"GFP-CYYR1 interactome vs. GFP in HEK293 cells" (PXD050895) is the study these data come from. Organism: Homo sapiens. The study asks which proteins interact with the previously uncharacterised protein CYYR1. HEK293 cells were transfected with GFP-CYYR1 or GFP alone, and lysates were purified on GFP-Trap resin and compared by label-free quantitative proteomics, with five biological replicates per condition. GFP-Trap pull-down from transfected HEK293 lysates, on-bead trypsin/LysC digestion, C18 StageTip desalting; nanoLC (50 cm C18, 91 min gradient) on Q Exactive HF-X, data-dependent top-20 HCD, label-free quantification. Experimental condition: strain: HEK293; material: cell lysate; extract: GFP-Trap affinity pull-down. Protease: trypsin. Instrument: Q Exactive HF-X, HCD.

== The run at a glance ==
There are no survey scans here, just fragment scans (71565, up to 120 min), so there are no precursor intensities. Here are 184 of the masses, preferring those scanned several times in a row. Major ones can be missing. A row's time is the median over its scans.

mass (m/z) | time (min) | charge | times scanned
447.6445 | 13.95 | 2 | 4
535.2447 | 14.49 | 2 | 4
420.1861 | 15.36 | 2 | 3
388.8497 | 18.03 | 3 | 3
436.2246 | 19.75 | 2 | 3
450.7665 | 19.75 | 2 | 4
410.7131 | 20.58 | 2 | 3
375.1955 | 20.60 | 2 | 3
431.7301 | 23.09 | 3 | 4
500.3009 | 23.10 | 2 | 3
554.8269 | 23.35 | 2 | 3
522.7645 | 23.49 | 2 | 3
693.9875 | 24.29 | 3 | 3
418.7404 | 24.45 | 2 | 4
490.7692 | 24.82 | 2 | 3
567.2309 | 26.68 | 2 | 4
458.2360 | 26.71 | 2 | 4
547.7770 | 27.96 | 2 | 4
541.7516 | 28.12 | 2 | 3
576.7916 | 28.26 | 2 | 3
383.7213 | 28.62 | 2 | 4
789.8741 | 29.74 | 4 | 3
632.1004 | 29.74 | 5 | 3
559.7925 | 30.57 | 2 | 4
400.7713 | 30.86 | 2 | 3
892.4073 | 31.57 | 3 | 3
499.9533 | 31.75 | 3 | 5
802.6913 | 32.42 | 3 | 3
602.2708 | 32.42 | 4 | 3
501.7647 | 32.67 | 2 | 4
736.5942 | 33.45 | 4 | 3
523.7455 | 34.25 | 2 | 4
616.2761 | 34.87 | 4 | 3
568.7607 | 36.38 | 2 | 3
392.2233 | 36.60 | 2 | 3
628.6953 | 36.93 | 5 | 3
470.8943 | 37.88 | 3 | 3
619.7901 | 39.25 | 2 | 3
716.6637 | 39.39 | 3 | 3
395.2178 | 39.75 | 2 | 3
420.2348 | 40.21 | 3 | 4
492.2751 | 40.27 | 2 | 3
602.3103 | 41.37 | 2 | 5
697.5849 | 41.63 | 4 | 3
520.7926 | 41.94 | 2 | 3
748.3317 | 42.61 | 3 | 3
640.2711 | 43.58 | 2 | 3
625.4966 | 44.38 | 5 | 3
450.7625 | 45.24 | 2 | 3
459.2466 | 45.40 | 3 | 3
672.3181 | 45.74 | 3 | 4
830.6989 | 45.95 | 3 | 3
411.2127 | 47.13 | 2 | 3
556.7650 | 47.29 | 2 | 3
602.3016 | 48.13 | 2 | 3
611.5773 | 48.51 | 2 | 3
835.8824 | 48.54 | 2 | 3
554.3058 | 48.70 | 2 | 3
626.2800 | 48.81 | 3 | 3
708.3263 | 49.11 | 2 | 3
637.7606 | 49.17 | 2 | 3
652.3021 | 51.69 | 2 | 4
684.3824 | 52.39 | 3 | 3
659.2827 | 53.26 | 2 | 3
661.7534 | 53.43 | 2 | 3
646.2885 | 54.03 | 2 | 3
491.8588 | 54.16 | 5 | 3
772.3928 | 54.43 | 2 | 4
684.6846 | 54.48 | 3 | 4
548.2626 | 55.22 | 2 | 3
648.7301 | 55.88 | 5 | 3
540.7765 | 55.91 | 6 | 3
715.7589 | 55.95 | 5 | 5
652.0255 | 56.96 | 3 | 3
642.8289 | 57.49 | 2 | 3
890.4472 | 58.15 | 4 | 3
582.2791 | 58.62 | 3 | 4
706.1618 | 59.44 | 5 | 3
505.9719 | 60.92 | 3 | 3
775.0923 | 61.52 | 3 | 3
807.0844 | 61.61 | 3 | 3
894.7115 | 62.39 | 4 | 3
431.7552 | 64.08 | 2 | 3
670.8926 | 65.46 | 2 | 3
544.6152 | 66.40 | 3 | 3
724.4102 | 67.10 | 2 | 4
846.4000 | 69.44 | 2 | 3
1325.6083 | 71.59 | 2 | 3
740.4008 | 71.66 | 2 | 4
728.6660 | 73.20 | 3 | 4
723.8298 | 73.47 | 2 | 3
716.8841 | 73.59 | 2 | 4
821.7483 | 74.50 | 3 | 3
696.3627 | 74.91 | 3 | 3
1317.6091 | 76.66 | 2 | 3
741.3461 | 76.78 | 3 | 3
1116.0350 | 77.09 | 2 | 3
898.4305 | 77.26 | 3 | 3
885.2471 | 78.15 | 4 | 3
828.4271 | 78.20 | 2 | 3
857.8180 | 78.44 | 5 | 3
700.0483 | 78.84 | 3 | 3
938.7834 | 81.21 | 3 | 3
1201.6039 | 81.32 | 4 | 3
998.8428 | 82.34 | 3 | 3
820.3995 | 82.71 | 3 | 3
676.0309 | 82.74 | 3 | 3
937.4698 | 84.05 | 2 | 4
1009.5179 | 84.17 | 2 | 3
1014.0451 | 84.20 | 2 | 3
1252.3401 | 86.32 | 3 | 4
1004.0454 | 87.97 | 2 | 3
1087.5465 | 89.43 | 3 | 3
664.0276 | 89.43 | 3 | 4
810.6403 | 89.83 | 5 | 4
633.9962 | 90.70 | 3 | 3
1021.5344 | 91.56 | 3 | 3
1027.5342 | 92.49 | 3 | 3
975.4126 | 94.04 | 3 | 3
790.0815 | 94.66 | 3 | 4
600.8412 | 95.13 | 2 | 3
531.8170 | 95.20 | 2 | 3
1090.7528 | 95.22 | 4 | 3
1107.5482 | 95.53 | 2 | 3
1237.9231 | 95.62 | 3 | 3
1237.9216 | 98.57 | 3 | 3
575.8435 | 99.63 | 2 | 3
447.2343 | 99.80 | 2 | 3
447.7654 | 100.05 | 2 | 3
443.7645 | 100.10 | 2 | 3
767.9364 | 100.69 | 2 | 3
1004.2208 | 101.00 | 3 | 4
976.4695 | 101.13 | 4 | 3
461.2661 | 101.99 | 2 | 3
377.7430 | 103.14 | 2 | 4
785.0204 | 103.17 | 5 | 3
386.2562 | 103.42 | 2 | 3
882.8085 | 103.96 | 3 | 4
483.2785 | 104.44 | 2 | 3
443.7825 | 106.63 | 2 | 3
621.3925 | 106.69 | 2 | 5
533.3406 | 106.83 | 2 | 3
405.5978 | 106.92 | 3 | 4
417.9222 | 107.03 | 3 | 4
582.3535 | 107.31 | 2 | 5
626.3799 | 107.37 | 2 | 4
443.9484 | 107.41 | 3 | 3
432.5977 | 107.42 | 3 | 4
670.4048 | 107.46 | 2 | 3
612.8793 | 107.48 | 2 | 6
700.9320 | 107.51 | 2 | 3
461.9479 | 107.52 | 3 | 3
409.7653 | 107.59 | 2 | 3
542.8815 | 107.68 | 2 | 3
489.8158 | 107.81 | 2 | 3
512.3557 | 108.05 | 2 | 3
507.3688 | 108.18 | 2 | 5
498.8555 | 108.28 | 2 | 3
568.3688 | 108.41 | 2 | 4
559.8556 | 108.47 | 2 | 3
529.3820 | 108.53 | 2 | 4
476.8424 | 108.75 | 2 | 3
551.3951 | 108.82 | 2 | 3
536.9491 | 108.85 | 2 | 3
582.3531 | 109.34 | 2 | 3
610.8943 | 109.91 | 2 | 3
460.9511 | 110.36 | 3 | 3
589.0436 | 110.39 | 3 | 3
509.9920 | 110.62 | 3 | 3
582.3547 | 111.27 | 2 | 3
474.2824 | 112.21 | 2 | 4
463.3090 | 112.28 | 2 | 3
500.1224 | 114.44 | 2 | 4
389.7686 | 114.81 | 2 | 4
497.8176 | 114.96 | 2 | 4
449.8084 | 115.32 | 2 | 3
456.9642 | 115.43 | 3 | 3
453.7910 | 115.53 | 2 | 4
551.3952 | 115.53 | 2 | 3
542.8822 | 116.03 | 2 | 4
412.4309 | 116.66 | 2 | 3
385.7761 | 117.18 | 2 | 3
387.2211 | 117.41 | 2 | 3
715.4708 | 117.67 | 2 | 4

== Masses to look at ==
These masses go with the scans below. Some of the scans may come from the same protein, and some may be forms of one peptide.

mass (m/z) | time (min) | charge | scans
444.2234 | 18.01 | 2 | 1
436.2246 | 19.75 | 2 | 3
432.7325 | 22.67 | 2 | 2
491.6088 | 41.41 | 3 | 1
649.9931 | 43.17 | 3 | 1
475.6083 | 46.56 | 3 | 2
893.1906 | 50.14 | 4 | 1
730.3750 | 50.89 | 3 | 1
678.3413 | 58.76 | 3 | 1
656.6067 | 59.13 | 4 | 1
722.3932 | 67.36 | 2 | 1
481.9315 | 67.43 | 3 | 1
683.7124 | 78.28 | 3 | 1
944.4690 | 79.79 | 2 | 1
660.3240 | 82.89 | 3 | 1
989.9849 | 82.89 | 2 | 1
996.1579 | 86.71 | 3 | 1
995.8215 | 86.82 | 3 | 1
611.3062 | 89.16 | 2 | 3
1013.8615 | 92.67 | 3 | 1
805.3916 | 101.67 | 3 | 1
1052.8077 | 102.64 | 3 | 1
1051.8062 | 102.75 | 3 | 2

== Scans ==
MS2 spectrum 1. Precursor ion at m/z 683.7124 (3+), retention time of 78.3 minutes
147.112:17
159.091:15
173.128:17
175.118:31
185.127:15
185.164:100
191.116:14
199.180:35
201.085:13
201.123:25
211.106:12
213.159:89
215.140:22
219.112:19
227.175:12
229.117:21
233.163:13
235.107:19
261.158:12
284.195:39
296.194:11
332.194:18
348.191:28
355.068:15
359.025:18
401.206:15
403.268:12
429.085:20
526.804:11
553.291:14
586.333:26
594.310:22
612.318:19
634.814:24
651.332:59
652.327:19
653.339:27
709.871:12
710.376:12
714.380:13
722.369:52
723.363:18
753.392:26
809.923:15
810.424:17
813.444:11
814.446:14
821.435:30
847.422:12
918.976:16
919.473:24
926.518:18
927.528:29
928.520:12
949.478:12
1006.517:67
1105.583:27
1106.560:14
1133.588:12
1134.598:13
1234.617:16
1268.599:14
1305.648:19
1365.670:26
Identified fragments: 175.12: y1 | 594.31: y5 | 651.33: y6 | 722.37: y7 | 821.44: y8 | 949.48: y9 | 1006.52: y10 | 1105.58: y11 | 553.29: y11^2+ | 1234.62: y12 | 1305.65: y13 | 653.34: y13^2+ | 709.87: y14^2+ | 753.39: y15^2+ | 809.92: y16^2+ | 918.98: y18^2+ | 213.16: b2 | 284.20: b3 | 926.52: b9-H2O | 185.16: a2 | 173.13: internal LS-CO | 185.13: internal LA | 191.12: internal AF-CO | 201.09: internal AE | 201.12: internal LS | 211.11: internal EV-H2O | 219.11: internal AF | 229.12: internal EV | 233.16: internal FL-CO | 261.16: internal FL | 332.19: internal LAF | 348.19: internal FLS | 710.38: y14^2+ isotope | 810.42: y16^2+ isotope | 919.47: y18^2+ isotope
Plausible peptides:
1. VLAFLSLAEVGQVAGPGHQR, 0.99

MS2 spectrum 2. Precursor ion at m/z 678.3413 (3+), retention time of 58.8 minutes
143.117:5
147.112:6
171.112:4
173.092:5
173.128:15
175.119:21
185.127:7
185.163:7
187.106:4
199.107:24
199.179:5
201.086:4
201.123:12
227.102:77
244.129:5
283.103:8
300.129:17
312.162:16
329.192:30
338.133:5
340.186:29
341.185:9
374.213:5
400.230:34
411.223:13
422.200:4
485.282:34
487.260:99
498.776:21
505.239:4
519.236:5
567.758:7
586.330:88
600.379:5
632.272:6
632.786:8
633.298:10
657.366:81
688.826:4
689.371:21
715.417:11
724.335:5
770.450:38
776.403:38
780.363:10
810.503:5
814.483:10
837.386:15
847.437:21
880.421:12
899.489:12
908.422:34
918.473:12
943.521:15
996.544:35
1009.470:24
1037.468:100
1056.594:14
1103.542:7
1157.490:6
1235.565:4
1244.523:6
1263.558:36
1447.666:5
Identified fragments: 175.12: y1 | 329.19: y3 | 400.23: y4 | 487.26: y5 | 586.33: y6 | 657.37: y7 | 770.45: y8 | 899.49: y9 | 996.54: y10 | 498.78: y10^2+ | 633.30: b5 | 780.36: b6 | 837.39: b7 | 908.42: b8 | 1037.47: b9 | 519.24: b9^2+ | 567.76: b10^2+ | 1263.56: b11 | 688.83: b12^2+ | 312.16: y3-NH3 | 1009.47: a9 | 1235.57: a11 | 143.12: internal AV-CO | 171.11: internal AV | 173.09: internal AE-CO | 185.13: internal LA | 187.11: internal VS | 199.11: internal EP-CO | 201.09: internal AE | 227.10: internal EP | 340.19: internal PEL | 411.22: internal PELA
Plausible peptides:
1. AFREEFGAEPELAVSAPGR, 0.99

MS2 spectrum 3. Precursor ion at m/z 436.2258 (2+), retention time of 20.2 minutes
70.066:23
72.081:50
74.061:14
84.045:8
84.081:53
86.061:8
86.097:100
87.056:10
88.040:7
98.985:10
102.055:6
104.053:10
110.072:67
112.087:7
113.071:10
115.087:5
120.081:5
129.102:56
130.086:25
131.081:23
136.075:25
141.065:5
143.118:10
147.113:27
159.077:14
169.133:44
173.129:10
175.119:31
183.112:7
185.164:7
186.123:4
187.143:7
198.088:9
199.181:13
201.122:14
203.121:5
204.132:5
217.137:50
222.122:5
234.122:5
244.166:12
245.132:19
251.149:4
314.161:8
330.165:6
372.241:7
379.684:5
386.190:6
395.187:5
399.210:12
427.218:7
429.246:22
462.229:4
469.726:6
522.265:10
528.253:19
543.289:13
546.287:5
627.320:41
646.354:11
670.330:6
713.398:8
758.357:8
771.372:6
Identified fragments: 175.12: y1 | 399.21: y3 | 528.25: y4 | 627.32: y5 | 314.16: y5^2+ | 758.36: y6 | 379.68: y6^2+ | 245.13: b2 | 217.14: a2 | 427.22: prec-H2O^2+ | 72.08: imm(V) | 84.05: imm(E-H2O) | 86.10: imm(L/I) | 102.06: imm(E) | 104.05: imm(M) | 110.07: imm(H) | 112.09: imm(R-NH3)
Plausible peptides:
1. LMVESHR, 0.95

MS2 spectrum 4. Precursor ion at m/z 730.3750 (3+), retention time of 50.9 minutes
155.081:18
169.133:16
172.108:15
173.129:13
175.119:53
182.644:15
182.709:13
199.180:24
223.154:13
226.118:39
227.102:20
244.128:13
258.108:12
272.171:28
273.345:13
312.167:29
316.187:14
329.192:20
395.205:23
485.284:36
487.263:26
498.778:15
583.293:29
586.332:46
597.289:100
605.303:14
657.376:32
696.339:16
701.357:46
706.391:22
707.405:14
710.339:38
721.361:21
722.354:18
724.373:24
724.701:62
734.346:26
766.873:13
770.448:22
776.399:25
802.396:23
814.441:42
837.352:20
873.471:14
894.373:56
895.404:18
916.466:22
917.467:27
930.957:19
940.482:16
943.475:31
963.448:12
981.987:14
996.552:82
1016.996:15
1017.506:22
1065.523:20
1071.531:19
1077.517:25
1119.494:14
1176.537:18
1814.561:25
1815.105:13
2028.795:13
Relative to scan 2, this peptide measures about 156.10 Da heavier. The peaks in common include scan 2's y1, y3, y5, y6, y7, y8, y10 and y10^2+. Moved by the same mass, divided by the ion's charge: scan 2's b9^2+ to 597.29 (b10^2+ here), b12^2+ to 766.87 (b13^2+ here).
Identified fragments: 175.12: y1 | 329.19: y3 | 487.26: y5 | 586.33: y6 | 657.38: y7 | 770.45: y8 | 996.55: y10 | 498.78: y10^2+ | 1017.00: y19^2+ | 395.21: b6^2+ | 597.29: b10^2+ | 710.34: b12^2+ | 766.87: b13^2+ | 802.40: b14^2+ | 930.96: b17^2+ | 312.17: y3-NH3 | 1176.54: b10-NH3 | 724.37: prec-H2O^3+ | 724.70: prec-NH3^3+ | 155.08: internal PG | 226.12: internal APG | 227.10: internal EP | 258.11: internal GAE | 1017.51: y19^2+ isotope
Plausible peptides:
1. RAFREEFGAEPELAVSAPGR, 0.90
Another precursor seems to contribute: YRDVAECGPQQELDLNSPR/3 at m/z 730.68, with 272.17: y2 | 605.30: b5 | 701.36: y6 | 734.35: b6 | 814.44: y7 | 837.35: b7 | 894.37: b8 | 1119.49: b10

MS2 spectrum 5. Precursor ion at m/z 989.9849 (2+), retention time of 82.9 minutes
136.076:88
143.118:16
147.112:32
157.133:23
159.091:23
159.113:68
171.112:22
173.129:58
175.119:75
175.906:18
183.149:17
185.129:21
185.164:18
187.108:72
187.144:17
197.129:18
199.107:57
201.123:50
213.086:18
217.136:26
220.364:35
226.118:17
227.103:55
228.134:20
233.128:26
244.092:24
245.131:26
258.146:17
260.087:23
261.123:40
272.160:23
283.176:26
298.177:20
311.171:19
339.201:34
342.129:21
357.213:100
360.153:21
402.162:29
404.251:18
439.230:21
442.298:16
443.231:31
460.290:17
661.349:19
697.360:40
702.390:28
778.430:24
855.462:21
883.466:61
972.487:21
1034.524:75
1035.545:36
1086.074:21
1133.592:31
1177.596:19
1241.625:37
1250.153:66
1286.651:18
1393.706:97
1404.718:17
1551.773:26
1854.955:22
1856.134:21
Identified fragments: 175.12: y1 | 460.29: y4 | 1034.52: y10 | 1133.59: y11 | 1393.71: y13 | 697.36: y13^2+ | 245.13: b2 | 360.15: b3 | 217.14: a2 | 272.16: internal AVT | 342.13: internal DPE | 136.08: imm(Y)
Plausible peptides:
1. MLDPEPYVGEMSAVTLAR, 0.90

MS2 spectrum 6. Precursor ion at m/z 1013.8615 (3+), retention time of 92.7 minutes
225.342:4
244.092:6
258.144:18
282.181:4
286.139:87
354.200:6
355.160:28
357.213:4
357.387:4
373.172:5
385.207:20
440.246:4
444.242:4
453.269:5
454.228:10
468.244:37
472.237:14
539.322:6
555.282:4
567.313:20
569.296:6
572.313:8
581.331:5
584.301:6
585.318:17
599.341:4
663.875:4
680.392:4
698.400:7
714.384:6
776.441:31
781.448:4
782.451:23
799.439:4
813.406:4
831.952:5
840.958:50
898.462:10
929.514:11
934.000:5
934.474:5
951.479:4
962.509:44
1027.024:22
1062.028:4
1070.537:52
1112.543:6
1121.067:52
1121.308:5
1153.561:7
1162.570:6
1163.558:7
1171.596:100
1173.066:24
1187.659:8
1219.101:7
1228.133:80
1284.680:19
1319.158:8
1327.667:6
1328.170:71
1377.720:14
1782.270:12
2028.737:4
Identified fragments: 572.31: y5 | 782.45: y7 | 929.51: y8 | 663.88: y11^2+ | 776.44: y13^2+ | 840.96: y14^2+ | 898.46: y15^2+ | 934.00: y16^2+ | 962.51: y17^2+ | 1027.02: y18^2+ | 1070.54: y19^2+ | 1121.07: y20^2+ | 1171.60: y21^2+ | 1228.13: y22^2+ | 1284.68: y23^2+ | 1328.17: y24^2+ | 1377.72: y25^2+ | 286.14: b3 | 385.21: b4 | 472.24: b5 | 585.32: b6 | 698.40: b7 | 555.28: y5-NH3 | 831.95: y14-H2O^2+ | 1062.03: y19-NH3^2+ | 1112.54: y20-NH3^2+ | 1162.57: y21-H2O^2+ | 454.23: b5-H2O | 567.31: b6-H2O | 680.39: b7-H2O | 781.45: b8-H2O | 258.14: a3 | 357.21: a4 | 444.24: a5 | 244.09: internal GAD | 355.16: internal EPQ
Plausible peptides:
1. DGLVSLLTTSEGADEPQRLQFPLPTAQR, 0.99

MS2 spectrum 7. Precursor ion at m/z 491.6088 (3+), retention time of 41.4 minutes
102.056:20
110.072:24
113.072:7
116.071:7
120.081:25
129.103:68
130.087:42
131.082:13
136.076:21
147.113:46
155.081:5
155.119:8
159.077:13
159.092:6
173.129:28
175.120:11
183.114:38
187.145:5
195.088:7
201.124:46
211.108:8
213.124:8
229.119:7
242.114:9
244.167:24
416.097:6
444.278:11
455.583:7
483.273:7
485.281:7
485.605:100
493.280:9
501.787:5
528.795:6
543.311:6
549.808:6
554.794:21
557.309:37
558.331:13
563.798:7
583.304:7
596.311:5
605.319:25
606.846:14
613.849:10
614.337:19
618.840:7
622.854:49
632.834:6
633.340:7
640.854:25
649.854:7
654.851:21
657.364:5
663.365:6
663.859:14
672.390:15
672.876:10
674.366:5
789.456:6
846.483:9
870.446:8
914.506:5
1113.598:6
Identified fragments: 147.11: y1 | 444.28: y7^2+ | 501.79: y8^2+ | 558.33: y9^2+ | 622.85: y10^2+ | 672.39: y11^2+ | 229.12: b2 | 563.80: b9^2+ | 663.86: b11^2+ | 129.10: y1-H2O | 130.09: y1-NH3 | 493.28: y8-NH3^2+ | 613.85: y10-H2O^2+ | 614.34: y10-NH3^2+ | 211.11: b2-H2O | 554.79: b9-H2O^2+ | 605.32: b10-H2O^2+ | 654.85: b11-H2O^2+ | 102.06: a1 | 201.12: a2 | 485.61: prec-H2O^3+
Plausible peptides:
1. EVELDRLRDTVK, 0.99

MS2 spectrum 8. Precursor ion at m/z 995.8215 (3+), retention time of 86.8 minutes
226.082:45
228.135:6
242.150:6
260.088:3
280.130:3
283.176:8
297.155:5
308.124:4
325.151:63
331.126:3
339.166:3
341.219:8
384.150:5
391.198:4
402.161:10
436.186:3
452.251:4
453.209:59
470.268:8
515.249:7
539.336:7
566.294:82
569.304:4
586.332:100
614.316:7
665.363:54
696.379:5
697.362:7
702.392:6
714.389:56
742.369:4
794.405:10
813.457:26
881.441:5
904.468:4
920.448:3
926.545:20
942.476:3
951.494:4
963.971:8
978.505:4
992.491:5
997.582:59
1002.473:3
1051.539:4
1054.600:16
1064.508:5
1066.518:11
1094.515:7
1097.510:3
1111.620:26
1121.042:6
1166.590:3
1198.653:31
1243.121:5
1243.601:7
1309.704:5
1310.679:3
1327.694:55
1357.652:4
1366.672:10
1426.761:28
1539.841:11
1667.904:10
Identified fragments: 1002.47: y9 | 963.97: y18^2+ | 992.49: y19^2+ | 1094.52: y21^2+ | 228.14: b2 | 470.27: b4 | 515.25: y5-H2O | 339.17: b3-H2O | 452.25: b4-H2O
Plausible peptides:
1. VQELQSLGFGPEEGSLQALFQHGGDVSR, 0.60

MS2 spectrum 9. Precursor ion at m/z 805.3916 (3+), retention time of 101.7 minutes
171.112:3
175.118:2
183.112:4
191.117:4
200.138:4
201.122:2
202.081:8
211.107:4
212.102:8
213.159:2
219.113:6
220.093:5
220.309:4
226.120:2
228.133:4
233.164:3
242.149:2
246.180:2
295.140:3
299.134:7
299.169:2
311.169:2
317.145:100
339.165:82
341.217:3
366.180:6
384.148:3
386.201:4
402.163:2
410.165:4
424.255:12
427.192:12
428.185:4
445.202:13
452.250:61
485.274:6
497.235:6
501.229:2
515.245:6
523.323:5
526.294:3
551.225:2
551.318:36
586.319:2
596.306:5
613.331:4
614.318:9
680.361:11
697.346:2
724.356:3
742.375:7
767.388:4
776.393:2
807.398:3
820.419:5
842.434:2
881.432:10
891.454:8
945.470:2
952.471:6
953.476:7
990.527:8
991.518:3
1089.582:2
Identified fragments: 246.18: y2 | 820.42: y7 | 891.45: y8 | 990.53: y9 | 1089.58: y10 | 219.11: b2 | 366.18: b3 | 776.39: b7-H2O | 191.12: a2
Plausible peptides:
1. AFFIESVCDDPTVVASNIMEVK, 0.90

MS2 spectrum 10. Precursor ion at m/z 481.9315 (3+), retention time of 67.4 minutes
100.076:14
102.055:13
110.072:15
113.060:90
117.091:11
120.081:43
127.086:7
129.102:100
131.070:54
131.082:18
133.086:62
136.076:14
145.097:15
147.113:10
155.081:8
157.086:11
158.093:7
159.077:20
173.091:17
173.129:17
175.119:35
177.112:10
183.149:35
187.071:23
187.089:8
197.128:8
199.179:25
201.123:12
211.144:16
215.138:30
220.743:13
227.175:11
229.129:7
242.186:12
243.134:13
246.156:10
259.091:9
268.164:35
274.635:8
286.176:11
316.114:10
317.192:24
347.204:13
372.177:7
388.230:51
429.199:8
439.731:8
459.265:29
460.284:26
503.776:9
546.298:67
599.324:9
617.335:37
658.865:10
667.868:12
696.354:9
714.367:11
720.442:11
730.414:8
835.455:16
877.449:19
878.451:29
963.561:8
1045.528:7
Identified fragments: 175.12: y1 | 246.16: y2 | 317.19: y3 | 388.23: y4 | 459.27: y5 | 546.30: y6 | 617.34: y7 | 730.41: y8 | 1045.53: y11 | 173.09: b2 | 286.18: b3 | 714.37: b7 | 158.09: y1-NH3 | 229.13: y2-NH3 | 599.32: y7-H2O | 155.08: b2-H2O | 268.16: b3-H2O | 696.35: b7-H2O | 145.10: a2 | 316.11: internal GEE | 372.18: internal EEL | 429.20: internal LGEE | 102.06: imm(E)
Plausible peptides:
1. ATLLGEELASAAAAR, 0.99

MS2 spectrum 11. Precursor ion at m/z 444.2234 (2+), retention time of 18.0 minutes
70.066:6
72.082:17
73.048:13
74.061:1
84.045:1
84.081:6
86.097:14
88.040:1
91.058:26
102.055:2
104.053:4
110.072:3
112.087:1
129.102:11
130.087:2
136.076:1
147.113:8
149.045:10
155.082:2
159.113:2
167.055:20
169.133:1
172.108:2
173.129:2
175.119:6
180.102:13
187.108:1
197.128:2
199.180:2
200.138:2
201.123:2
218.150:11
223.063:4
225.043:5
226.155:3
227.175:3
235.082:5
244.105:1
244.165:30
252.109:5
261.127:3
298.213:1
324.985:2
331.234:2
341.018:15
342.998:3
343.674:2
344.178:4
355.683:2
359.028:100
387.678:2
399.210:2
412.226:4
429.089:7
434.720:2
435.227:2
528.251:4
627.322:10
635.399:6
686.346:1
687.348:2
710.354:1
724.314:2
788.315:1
Compared with scan 3, the neutral mass is about 16.00 Da heavier. The peaks in common include that scan's y1, y3, y4 and y5. Moved by the same mass, divided by the ion's charge: that scan's b2 to 261.13, y6^2+ to 387.68.
Identified fragments: 175.12: y1 | 399.21: y3 | 528.25: y4 | 627.32: y5 | 387.68: y6^2+ | 261.13: b2 | 710.35: y6-CH4SO | 355.68: y6-CH4SO^2+ | 197.13: b2-CH4SO | 412.23: prec-CH4SO^2+ | 72.08: imm(V) | 84.05: imm(E-H2O) | 86.10: imm(L/I) | 102.06: imm(E) | 104.05: imm(M) | 110.07: imm(H) | 112.09: imm(R-NH3)
Plausible peptides:
1. LM(ox)VESHR, 0.99

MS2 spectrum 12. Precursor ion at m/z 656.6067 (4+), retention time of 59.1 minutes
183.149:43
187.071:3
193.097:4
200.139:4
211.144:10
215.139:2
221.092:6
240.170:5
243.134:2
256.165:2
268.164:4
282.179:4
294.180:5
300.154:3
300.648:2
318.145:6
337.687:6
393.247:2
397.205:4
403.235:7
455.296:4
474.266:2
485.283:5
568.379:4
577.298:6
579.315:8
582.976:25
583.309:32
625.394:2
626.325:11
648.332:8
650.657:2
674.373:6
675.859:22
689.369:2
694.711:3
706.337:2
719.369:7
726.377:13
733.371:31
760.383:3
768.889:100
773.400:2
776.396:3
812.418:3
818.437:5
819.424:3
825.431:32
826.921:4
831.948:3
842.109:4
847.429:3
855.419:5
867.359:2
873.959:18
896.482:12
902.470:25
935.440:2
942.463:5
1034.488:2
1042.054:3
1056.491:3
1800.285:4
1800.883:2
Identified fragments: 403.24: y3 | 577.30: y5 | 648.33: y6 | 719.37: y7 | 694.71: y19^3+ | 818.44: y22^3+ | 842.11: y23^3+ | 300.15: b3 | 831.95: b15^2+ | 896.48: b16^2+
Plausible peptides:
1. VAELEPLKEQLRGAQELAASSQQK, 0.90

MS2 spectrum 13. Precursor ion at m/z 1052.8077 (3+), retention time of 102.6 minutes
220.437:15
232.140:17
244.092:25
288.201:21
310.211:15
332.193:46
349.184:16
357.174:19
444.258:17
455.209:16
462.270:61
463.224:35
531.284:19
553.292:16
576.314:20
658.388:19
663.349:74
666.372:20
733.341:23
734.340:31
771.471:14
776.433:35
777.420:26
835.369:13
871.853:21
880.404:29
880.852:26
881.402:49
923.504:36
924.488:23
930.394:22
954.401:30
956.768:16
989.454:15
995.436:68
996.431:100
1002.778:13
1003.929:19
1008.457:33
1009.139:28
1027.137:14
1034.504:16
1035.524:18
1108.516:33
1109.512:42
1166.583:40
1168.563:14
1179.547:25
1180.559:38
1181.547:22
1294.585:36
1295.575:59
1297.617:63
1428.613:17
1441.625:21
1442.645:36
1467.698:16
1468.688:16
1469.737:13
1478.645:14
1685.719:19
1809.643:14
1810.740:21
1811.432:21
Identified fragments: 332.19: y3 | 576.31: y5 | 663.35: y6 | 776.43: y7 | 923.50: y8 | 1166.58: y10 | 1297.62: y11 | 1478.65: y27^2+ | 996.43: b9 | 930.39: b18^2+ | 1441.63: b27^2+
Plausible peptides:
1. AQ(deam)VCQQAEHSFAGMPCGIMDQFISLMGQK, 0.35
2. AQVCQ(deam)QAEHSFAGMPCGIMDQFISLMGQK, 0.20
3. AQVCQQ(deam)AEHSFAGMPCGIMDQFISLMGQK, 0.15
4. AQVCQQAEHSFAGMPCGIMDQFISLMGQK at M+1, 0.05

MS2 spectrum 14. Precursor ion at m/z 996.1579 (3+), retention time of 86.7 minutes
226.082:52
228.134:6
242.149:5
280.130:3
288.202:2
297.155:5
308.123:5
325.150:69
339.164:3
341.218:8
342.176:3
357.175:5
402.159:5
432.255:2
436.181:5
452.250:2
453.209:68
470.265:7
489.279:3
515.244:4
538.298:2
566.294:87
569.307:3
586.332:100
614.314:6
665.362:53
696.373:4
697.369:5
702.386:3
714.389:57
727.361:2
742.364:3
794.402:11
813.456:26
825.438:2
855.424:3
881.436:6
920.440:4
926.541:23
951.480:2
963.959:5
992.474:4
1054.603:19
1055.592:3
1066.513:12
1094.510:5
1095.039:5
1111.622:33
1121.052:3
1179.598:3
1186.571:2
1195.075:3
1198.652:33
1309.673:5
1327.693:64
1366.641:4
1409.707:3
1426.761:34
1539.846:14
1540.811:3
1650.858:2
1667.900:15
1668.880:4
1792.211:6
Identified fragments: 727.36: y7 | 1066.51: y20^2+ | 1195.08: y23^2+ | 228.13: b2 | 357.18: b3 | 470.27: b4 | 1186.57: y23-NH3^2+ | 339.16: b3-H2O | 452.25: b4-H2O
Plausible peptides:
1. VQELQSLGFGPEEGSLQ(deam)ALFQHGGDVSR, 0.20
2. VQELQSLGFGPEEGSLQALFQHGGDVSR at M+1, 0.15

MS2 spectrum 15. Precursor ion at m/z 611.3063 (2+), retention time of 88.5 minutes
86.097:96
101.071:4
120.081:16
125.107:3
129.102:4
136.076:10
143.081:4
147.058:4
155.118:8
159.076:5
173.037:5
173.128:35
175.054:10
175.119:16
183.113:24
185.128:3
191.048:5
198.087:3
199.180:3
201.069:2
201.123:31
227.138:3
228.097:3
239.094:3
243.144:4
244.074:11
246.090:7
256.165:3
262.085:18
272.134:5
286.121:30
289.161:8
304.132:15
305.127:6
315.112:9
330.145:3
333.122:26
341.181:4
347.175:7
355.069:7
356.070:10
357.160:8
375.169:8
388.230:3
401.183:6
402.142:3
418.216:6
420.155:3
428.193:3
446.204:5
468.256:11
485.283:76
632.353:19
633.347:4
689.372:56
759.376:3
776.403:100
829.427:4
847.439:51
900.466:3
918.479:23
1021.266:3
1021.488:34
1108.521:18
Identified fragments: none
Plausible peptides: no peptide assigned

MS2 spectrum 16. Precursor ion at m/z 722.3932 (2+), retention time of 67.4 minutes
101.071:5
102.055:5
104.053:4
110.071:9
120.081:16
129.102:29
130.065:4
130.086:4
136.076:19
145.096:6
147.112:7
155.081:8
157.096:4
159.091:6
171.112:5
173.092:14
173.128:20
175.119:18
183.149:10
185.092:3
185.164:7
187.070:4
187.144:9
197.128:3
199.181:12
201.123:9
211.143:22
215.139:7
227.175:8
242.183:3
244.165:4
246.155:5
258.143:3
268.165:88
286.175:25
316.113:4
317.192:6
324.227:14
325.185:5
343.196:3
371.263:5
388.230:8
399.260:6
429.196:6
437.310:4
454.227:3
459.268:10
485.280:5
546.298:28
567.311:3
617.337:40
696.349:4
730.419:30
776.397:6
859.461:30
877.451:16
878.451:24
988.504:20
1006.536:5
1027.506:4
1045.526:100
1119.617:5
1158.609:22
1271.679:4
Same neutral mass as scan 10, at another charge and at about the same time. Shared peaks include scan 10's y2, y3, y4, y5, y6, y7, y8 and y11.
Identified fragments: 175.12: y1 | 246.16: y2 | 317.19: y3 | 388.23: y4 | 459.27: y5 | 546.30: y6 | 617.34: y7 | 730.42: y8 | 859.46: y9 | 988.50: y10 | 1045.53: y11 | 1158.61: y12 | 173.09: b2 | 286.18: b3 | 399.26: b4 | 1027.51: y11-H2O | 155.08: b2-H2O | 268.17: b3-H2O | 567.31: b6-H2O | 696.35: b7-H2O | 145.10: a2 | 371.26: a4 | 171.11: internal LG | 187.07: internal GE | 187.14: internal TL-CO | 197.13: internal TL-H2O | 199.18: internal LL-CO | 215.14: internal TL | 227.18: internal LL | 316.11: internal GEE | 343.20: internal LASA | 429.20: internal LGEE | 102.06: imm(E)
Plausible peptides:
1. ATLLGEELASAAAAR, 0.99

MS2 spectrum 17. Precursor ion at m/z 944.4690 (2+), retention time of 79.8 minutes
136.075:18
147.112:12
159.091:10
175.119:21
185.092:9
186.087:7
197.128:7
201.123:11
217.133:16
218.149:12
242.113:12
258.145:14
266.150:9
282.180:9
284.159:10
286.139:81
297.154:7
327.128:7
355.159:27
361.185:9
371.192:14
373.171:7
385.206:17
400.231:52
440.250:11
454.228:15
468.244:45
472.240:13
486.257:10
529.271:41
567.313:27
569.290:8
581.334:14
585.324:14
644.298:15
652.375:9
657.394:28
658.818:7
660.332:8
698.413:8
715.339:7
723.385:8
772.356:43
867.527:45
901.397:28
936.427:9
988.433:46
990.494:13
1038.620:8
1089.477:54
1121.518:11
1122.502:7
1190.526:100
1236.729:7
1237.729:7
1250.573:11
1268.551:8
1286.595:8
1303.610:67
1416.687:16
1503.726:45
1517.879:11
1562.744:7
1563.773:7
Compared with scan 6, the neutral mass is about 1151.64 Da lighter. Shared peaks include that scan's b3, b4, b5, b6 and b7.
Identified fragments: 175.12: y1 | 400.23: y3 | 529.27: y4 | 644.30: y5 | 715.34: y6 | 772.36: y7 | 901.40: y8 | 988.43: y9 | 1089.48: y10 | 1190.53: y11 | 1303.61: y12 | 1416.69: y13 | 1503.73: y14 | 286.14: b3 | 385.21: b4 | 472.24: b5 | 585.32: b6 | 698.41: b7 | 1286.60: y12-NH3 | 454.23: b5-H2O | 567.31: b6-H2O | 258.15: a3 | 201.12: internal SL | 355.16: internal EPQ
Plausible peptides:
1. DGLVSLLTTSEGADEPQR, 0.99
Another precursor seems to contribute: SPVSPLAAQGIPLPAQLTK/2 at m/z 944.55, with 147.11: y1 | 185.09: b2 | 284.16: b3 | 371.19: b4 | 468.24: b5 | 657.39: y6 | 867.53: y8 | 1236.73: y12

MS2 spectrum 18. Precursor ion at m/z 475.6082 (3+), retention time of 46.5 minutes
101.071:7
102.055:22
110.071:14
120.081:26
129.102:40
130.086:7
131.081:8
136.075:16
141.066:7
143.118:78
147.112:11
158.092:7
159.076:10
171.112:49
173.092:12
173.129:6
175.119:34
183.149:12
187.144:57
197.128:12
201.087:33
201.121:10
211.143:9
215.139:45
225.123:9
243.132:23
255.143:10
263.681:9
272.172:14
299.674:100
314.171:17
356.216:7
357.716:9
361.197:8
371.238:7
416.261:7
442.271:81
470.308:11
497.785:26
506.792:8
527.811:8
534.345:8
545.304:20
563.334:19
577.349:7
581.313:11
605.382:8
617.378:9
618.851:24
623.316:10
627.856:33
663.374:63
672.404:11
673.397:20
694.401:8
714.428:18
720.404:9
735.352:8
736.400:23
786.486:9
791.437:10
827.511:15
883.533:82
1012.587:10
Identified fragments: 175.12: y1 | 416.26: y3 | 545.30: y4 | 673.40: y5 | 786.49: y6 | 883.53: y7 | 442.27: y7^2+ | 506.79: y8^2+ | 563.33: y9^2+ | 627.86: y10^2+ | 663.37: y11^2+ | 171.11: b2 | 158.09: y1-NH3 | 497.79: y8-H2O^2+ | 618.85: y10-H2O^2+ | 143.12: a2 | 173.09: internal AE-CO | 183.15: internal PL-CO | 201.09: internal AE | 211.14: internal PL | 215.14: internal EL-CO | 225.12: internal EL-H2O | 243.13: internal EL | 314.17: internal AEL | 101.07: imm(Q) | 102.06: imm(E)
Plausible peptides:
1. VAELEPLKEQLR, 0.99

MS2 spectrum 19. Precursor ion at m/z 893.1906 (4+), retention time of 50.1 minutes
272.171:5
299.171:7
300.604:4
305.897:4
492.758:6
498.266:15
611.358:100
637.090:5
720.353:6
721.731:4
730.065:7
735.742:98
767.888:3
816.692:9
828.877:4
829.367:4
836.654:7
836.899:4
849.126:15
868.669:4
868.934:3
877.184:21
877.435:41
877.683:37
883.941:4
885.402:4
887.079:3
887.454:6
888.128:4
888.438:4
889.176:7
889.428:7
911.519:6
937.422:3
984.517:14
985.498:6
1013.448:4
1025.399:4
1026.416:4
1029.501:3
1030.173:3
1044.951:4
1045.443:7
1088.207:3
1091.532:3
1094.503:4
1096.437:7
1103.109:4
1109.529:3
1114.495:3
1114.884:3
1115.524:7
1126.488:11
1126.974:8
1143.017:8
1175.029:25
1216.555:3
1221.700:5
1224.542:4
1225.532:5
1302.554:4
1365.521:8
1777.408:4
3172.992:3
Identified fragments: 911.52: y8 | 1221.70: y11 | 611.36: y11^2+ | 1103.11: y19^2+ | 735.74: y19^3+ | 849.13: y23^3+ | 887.45: y24^3+ | 1114.88: y29^3+ | 299.17: b3 | 1025.40: b8 | 1096.44: b9 | 1365.52: b12 | 1175.03: b20^2+ | 887.08: b23^3+
Plausible peptides:
1. VQAWYM(ox)DDAPGDPRQPHRPDPGRPVGLEQLR, 0.90

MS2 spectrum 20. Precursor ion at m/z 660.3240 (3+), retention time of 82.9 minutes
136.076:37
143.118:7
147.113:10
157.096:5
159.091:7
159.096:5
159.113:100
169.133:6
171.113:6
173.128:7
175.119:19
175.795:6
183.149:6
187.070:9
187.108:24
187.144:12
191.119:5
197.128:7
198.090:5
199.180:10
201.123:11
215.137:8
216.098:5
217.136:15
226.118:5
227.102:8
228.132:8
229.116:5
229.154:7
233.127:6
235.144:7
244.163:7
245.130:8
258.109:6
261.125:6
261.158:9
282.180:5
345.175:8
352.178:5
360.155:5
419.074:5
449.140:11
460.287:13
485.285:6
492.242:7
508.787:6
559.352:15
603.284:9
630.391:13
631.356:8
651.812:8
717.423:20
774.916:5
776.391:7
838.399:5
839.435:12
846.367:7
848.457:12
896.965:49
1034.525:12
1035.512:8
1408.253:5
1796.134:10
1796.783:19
Same neutral mass as scan 5, at another charge and at about the same time. Recurring here: scan 5's b2, b3, y1, y4 and y10.
Identified fragments: 175.12: y1 | 460.29: y4 | 559.35: y5 | 630.39: y6 | 717.42: y7 | 848.46: y8 | 1034.53: y10 | 245.13: b2 | 360.16: b3 | 846.37: b7 | 217.14: a2 | 136.08: imm(Y)
Plausible peptides:
1. MLDPEPYVGEMSAVTLAR, 0.99

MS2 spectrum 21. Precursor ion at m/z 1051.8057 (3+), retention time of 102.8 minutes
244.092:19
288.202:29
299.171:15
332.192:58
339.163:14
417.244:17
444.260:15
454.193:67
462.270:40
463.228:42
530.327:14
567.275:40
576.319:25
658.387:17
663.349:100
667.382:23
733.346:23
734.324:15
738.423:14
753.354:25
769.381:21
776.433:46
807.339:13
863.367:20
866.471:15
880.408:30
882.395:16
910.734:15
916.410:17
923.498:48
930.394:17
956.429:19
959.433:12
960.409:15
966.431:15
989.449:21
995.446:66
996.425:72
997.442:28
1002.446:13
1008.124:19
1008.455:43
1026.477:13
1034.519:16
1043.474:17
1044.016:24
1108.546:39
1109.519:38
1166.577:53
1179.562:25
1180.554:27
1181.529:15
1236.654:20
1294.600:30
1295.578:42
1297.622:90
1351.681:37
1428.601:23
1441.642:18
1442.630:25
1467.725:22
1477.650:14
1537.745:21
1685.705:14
Identified fragments: 332.19: y3 | 463.23: y4 | 576.32: y5 | 663.35: y6 | 776.43: y7 | 923.50: y8 | 1166.58: y10 | 1297.62: y11 | 1467.73: y13 | 1477.65: y27^2+ | 299.17: b3 | 995.45: b9 | 1034.52: y9-NH3
Plausible peptides:
1. AQVCQQAEHS(-h2o)FAGM(ox)PCGIMDQFISLMGQK, 0.25
2. AQVCQQAE(-h2o)HSFAGM(ox)PCGIMDQFISLMGQK, 0.10

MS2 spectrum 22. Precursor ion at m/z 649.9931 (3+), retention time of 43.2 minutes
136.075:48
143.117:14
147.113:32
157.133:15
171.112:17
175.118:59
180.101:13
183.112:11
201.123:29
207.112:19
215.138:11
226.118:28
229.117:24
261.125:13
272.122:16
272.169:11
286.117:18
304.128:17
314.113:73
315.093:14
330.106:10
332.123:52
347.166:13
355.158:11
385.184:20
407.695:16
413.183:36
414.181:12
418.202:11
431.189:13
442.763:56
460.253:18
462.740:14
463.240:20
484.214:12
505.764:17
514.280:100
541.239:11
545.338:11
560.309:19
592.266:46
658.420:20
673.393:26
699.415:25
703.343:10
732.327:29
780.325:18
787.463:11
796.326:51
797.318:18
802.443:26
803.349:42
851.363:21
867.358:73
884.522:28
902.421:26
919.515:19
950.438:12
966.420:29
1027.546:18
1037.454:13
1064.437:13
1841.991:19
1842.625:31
Identified fragments: 175.12: y1 | 545.34: y4 | 658.42: y5 | 787.46: y6 | 884.52: y7 | 442.76: y7^2+ | 703.34: y11^2+ | 229.12: b2 | 1064.44: b9 | 201.12: a2 | 136.08: imm(Y)
Plausible peptides:
1. LDADKYENDPELEKIR, 0.99
Another precursor seems to contribute: VGDPQELNGITR/2 at m/z 649.84, with 272.12: b3 | 560.31: y5 | 673.39: y6 | 802.44: y7 | 1027.55: y9

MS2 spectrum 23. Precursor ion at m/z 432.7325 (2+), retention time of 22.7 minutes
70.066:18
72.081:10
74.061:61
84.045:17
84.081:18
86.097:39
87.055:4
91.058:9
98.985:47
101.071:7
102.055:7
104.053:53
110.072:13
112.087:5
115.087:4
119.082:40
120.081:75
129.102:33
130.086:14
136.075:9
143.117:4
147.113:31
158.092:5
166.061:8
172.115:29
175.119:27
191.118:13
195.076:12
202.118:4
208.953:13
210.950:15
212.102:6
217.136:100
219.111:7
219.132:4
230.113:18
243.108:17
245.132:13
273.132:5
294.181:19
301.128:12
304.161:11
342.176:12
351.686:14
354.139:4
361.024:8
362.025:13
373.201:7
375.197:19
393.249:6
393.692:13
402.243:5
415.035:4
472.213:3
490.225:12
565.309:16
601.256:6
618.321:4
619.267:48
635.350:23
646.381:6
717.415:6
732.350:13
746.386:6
Identified fragments: 147.11: y1 | 294.18: y2 | 393.25: y3 | 635.35: y5 | 230.11: b2 | 472.21: b4 | 129.10: y1-H2O | 130.09: y1-NH3 | 618.32: y5-NH3 | 746.39: y6-NH3 | 212.10: b2-H2O | 74.06: a1 | 202.12: a2 | 342.18: internal NQV | 72.08: imm(V) | 84.05: imm(Q-NH3) | 84.08: imm(K-NH3) | 87.06: imm(N) | 101.07: imm(Q) | 120.08: imm(F)
Plausible peptides:
1. TQNQVFK, 0.98
Another precursor seems to contribute: MIEDAER/2 at m/z 432.20, with 175.12: y1 | 245.13: b2 | 304.16: y2 | 375.20: y3 | 490.23: y4 | 619.27: y5 | 732.35: y6

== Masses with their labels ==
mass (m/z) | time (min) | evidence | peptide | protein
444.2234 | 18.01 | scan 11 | LM(ox)VESHR | GALK1
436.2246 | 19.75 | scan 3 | LMVESHR | GALK1
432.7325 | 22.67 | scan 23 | TQNQVFK | CALCOCO1
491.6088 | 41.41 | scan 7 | EVELDRLRDTVK | CALCOCO1
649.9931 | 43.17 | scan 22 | LDADKYENDPELEKIR | ADI1
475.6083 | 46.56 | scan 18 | VAELEPLKEQLR | CALCOCO1
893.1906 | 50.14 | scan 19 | VQAWYM(ox)DDAPGDPRQPHRPDPGRPVGLEQLR | ADI1
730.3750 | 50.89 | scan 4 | RAFREEFGAEPELAVSAPGR | GALK1
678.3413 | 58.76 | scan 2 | AFREEFGAEPELAVSAPGR | GALK1
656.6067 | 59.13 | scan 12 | VAELEPLKEQLRGAQELAASSQQK | CALCOCO1
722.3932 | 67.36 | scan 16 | ATLLGEELASAAAAR | CALCOCO1
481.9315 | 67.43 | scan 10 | ATLLGEELASAAAAR | CALCOCO1
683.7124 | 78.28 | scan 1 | VLAFLSLAEVGQVAGPGHQR | CAND2
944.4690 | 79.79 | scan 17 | DGLVSLLTTSEGADEPQR | GALK1
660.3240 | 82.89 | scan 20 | MLDPEPYVGEMSAVTLAR | CAND2
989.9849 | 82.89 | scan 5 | MLDPEPYVGEMSAVTLAR | CAND2
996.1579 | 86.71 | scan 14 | VQELQSLGFGPEEGSLQ(deam)ALFQHGGDVSR (only a guess) | RNF31, if the peptide is right
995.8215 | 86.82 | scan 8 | VQELQSLGFGPEEGSLQALFQHGGDVSR (uncertain) | RNF31, if the peptide is right
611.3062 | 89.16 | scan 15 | no label | -
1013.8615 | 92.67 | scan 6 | DGLVSLLTTSEGADEPQRLQFPLPTAQR | GALK1
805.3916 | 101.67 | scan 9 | AFFIESVCDDPTVVASNIMEVK | PFKFB3
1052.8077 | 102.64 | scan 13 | AQ(deam)VCQQAEHSFAGMPCGIMDQFISLMGQK (only a guess) | GALK1, if the peptide is right
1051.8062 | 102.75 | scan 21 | AQVCQQAEHS(-h2o)FAGM(ox)PCGIMDQFISLMGQK (only a guess) | GALK1, if the peptide is right

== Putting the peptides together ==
- Scans 1, 5 and 20: 2 peptides of Cullin-associated NEDD8-dissociated protein 2 (CAND2, O75155). These scans cover residues 560-577 and 841-860 of its 1236 residues.
- Scans 2, 3, 4, 6, 11 and 17: 5 peptides of Galactokinase (GALK1, P51570). These scans cover residues 18-37, 70-97 and 306-312 of its 392 residues. Scans 13 and 21 may belong here too.
- Scans 7, 10, 12, 16, 18 and 23: 5 peptides of Calcium-binding and coiled-coil domain-containing protein 1 (CALCOCO1, Q9P1Z2). These scans cover residues 248-259, 335-373 and 445-451 of its 691 residues.
- Scans 19 and 22: 2 peptides of Acireductone dioxygenase (ADI1, Q9BV57). These scans cover residues 2-32 and 41-56 of its 179 residues.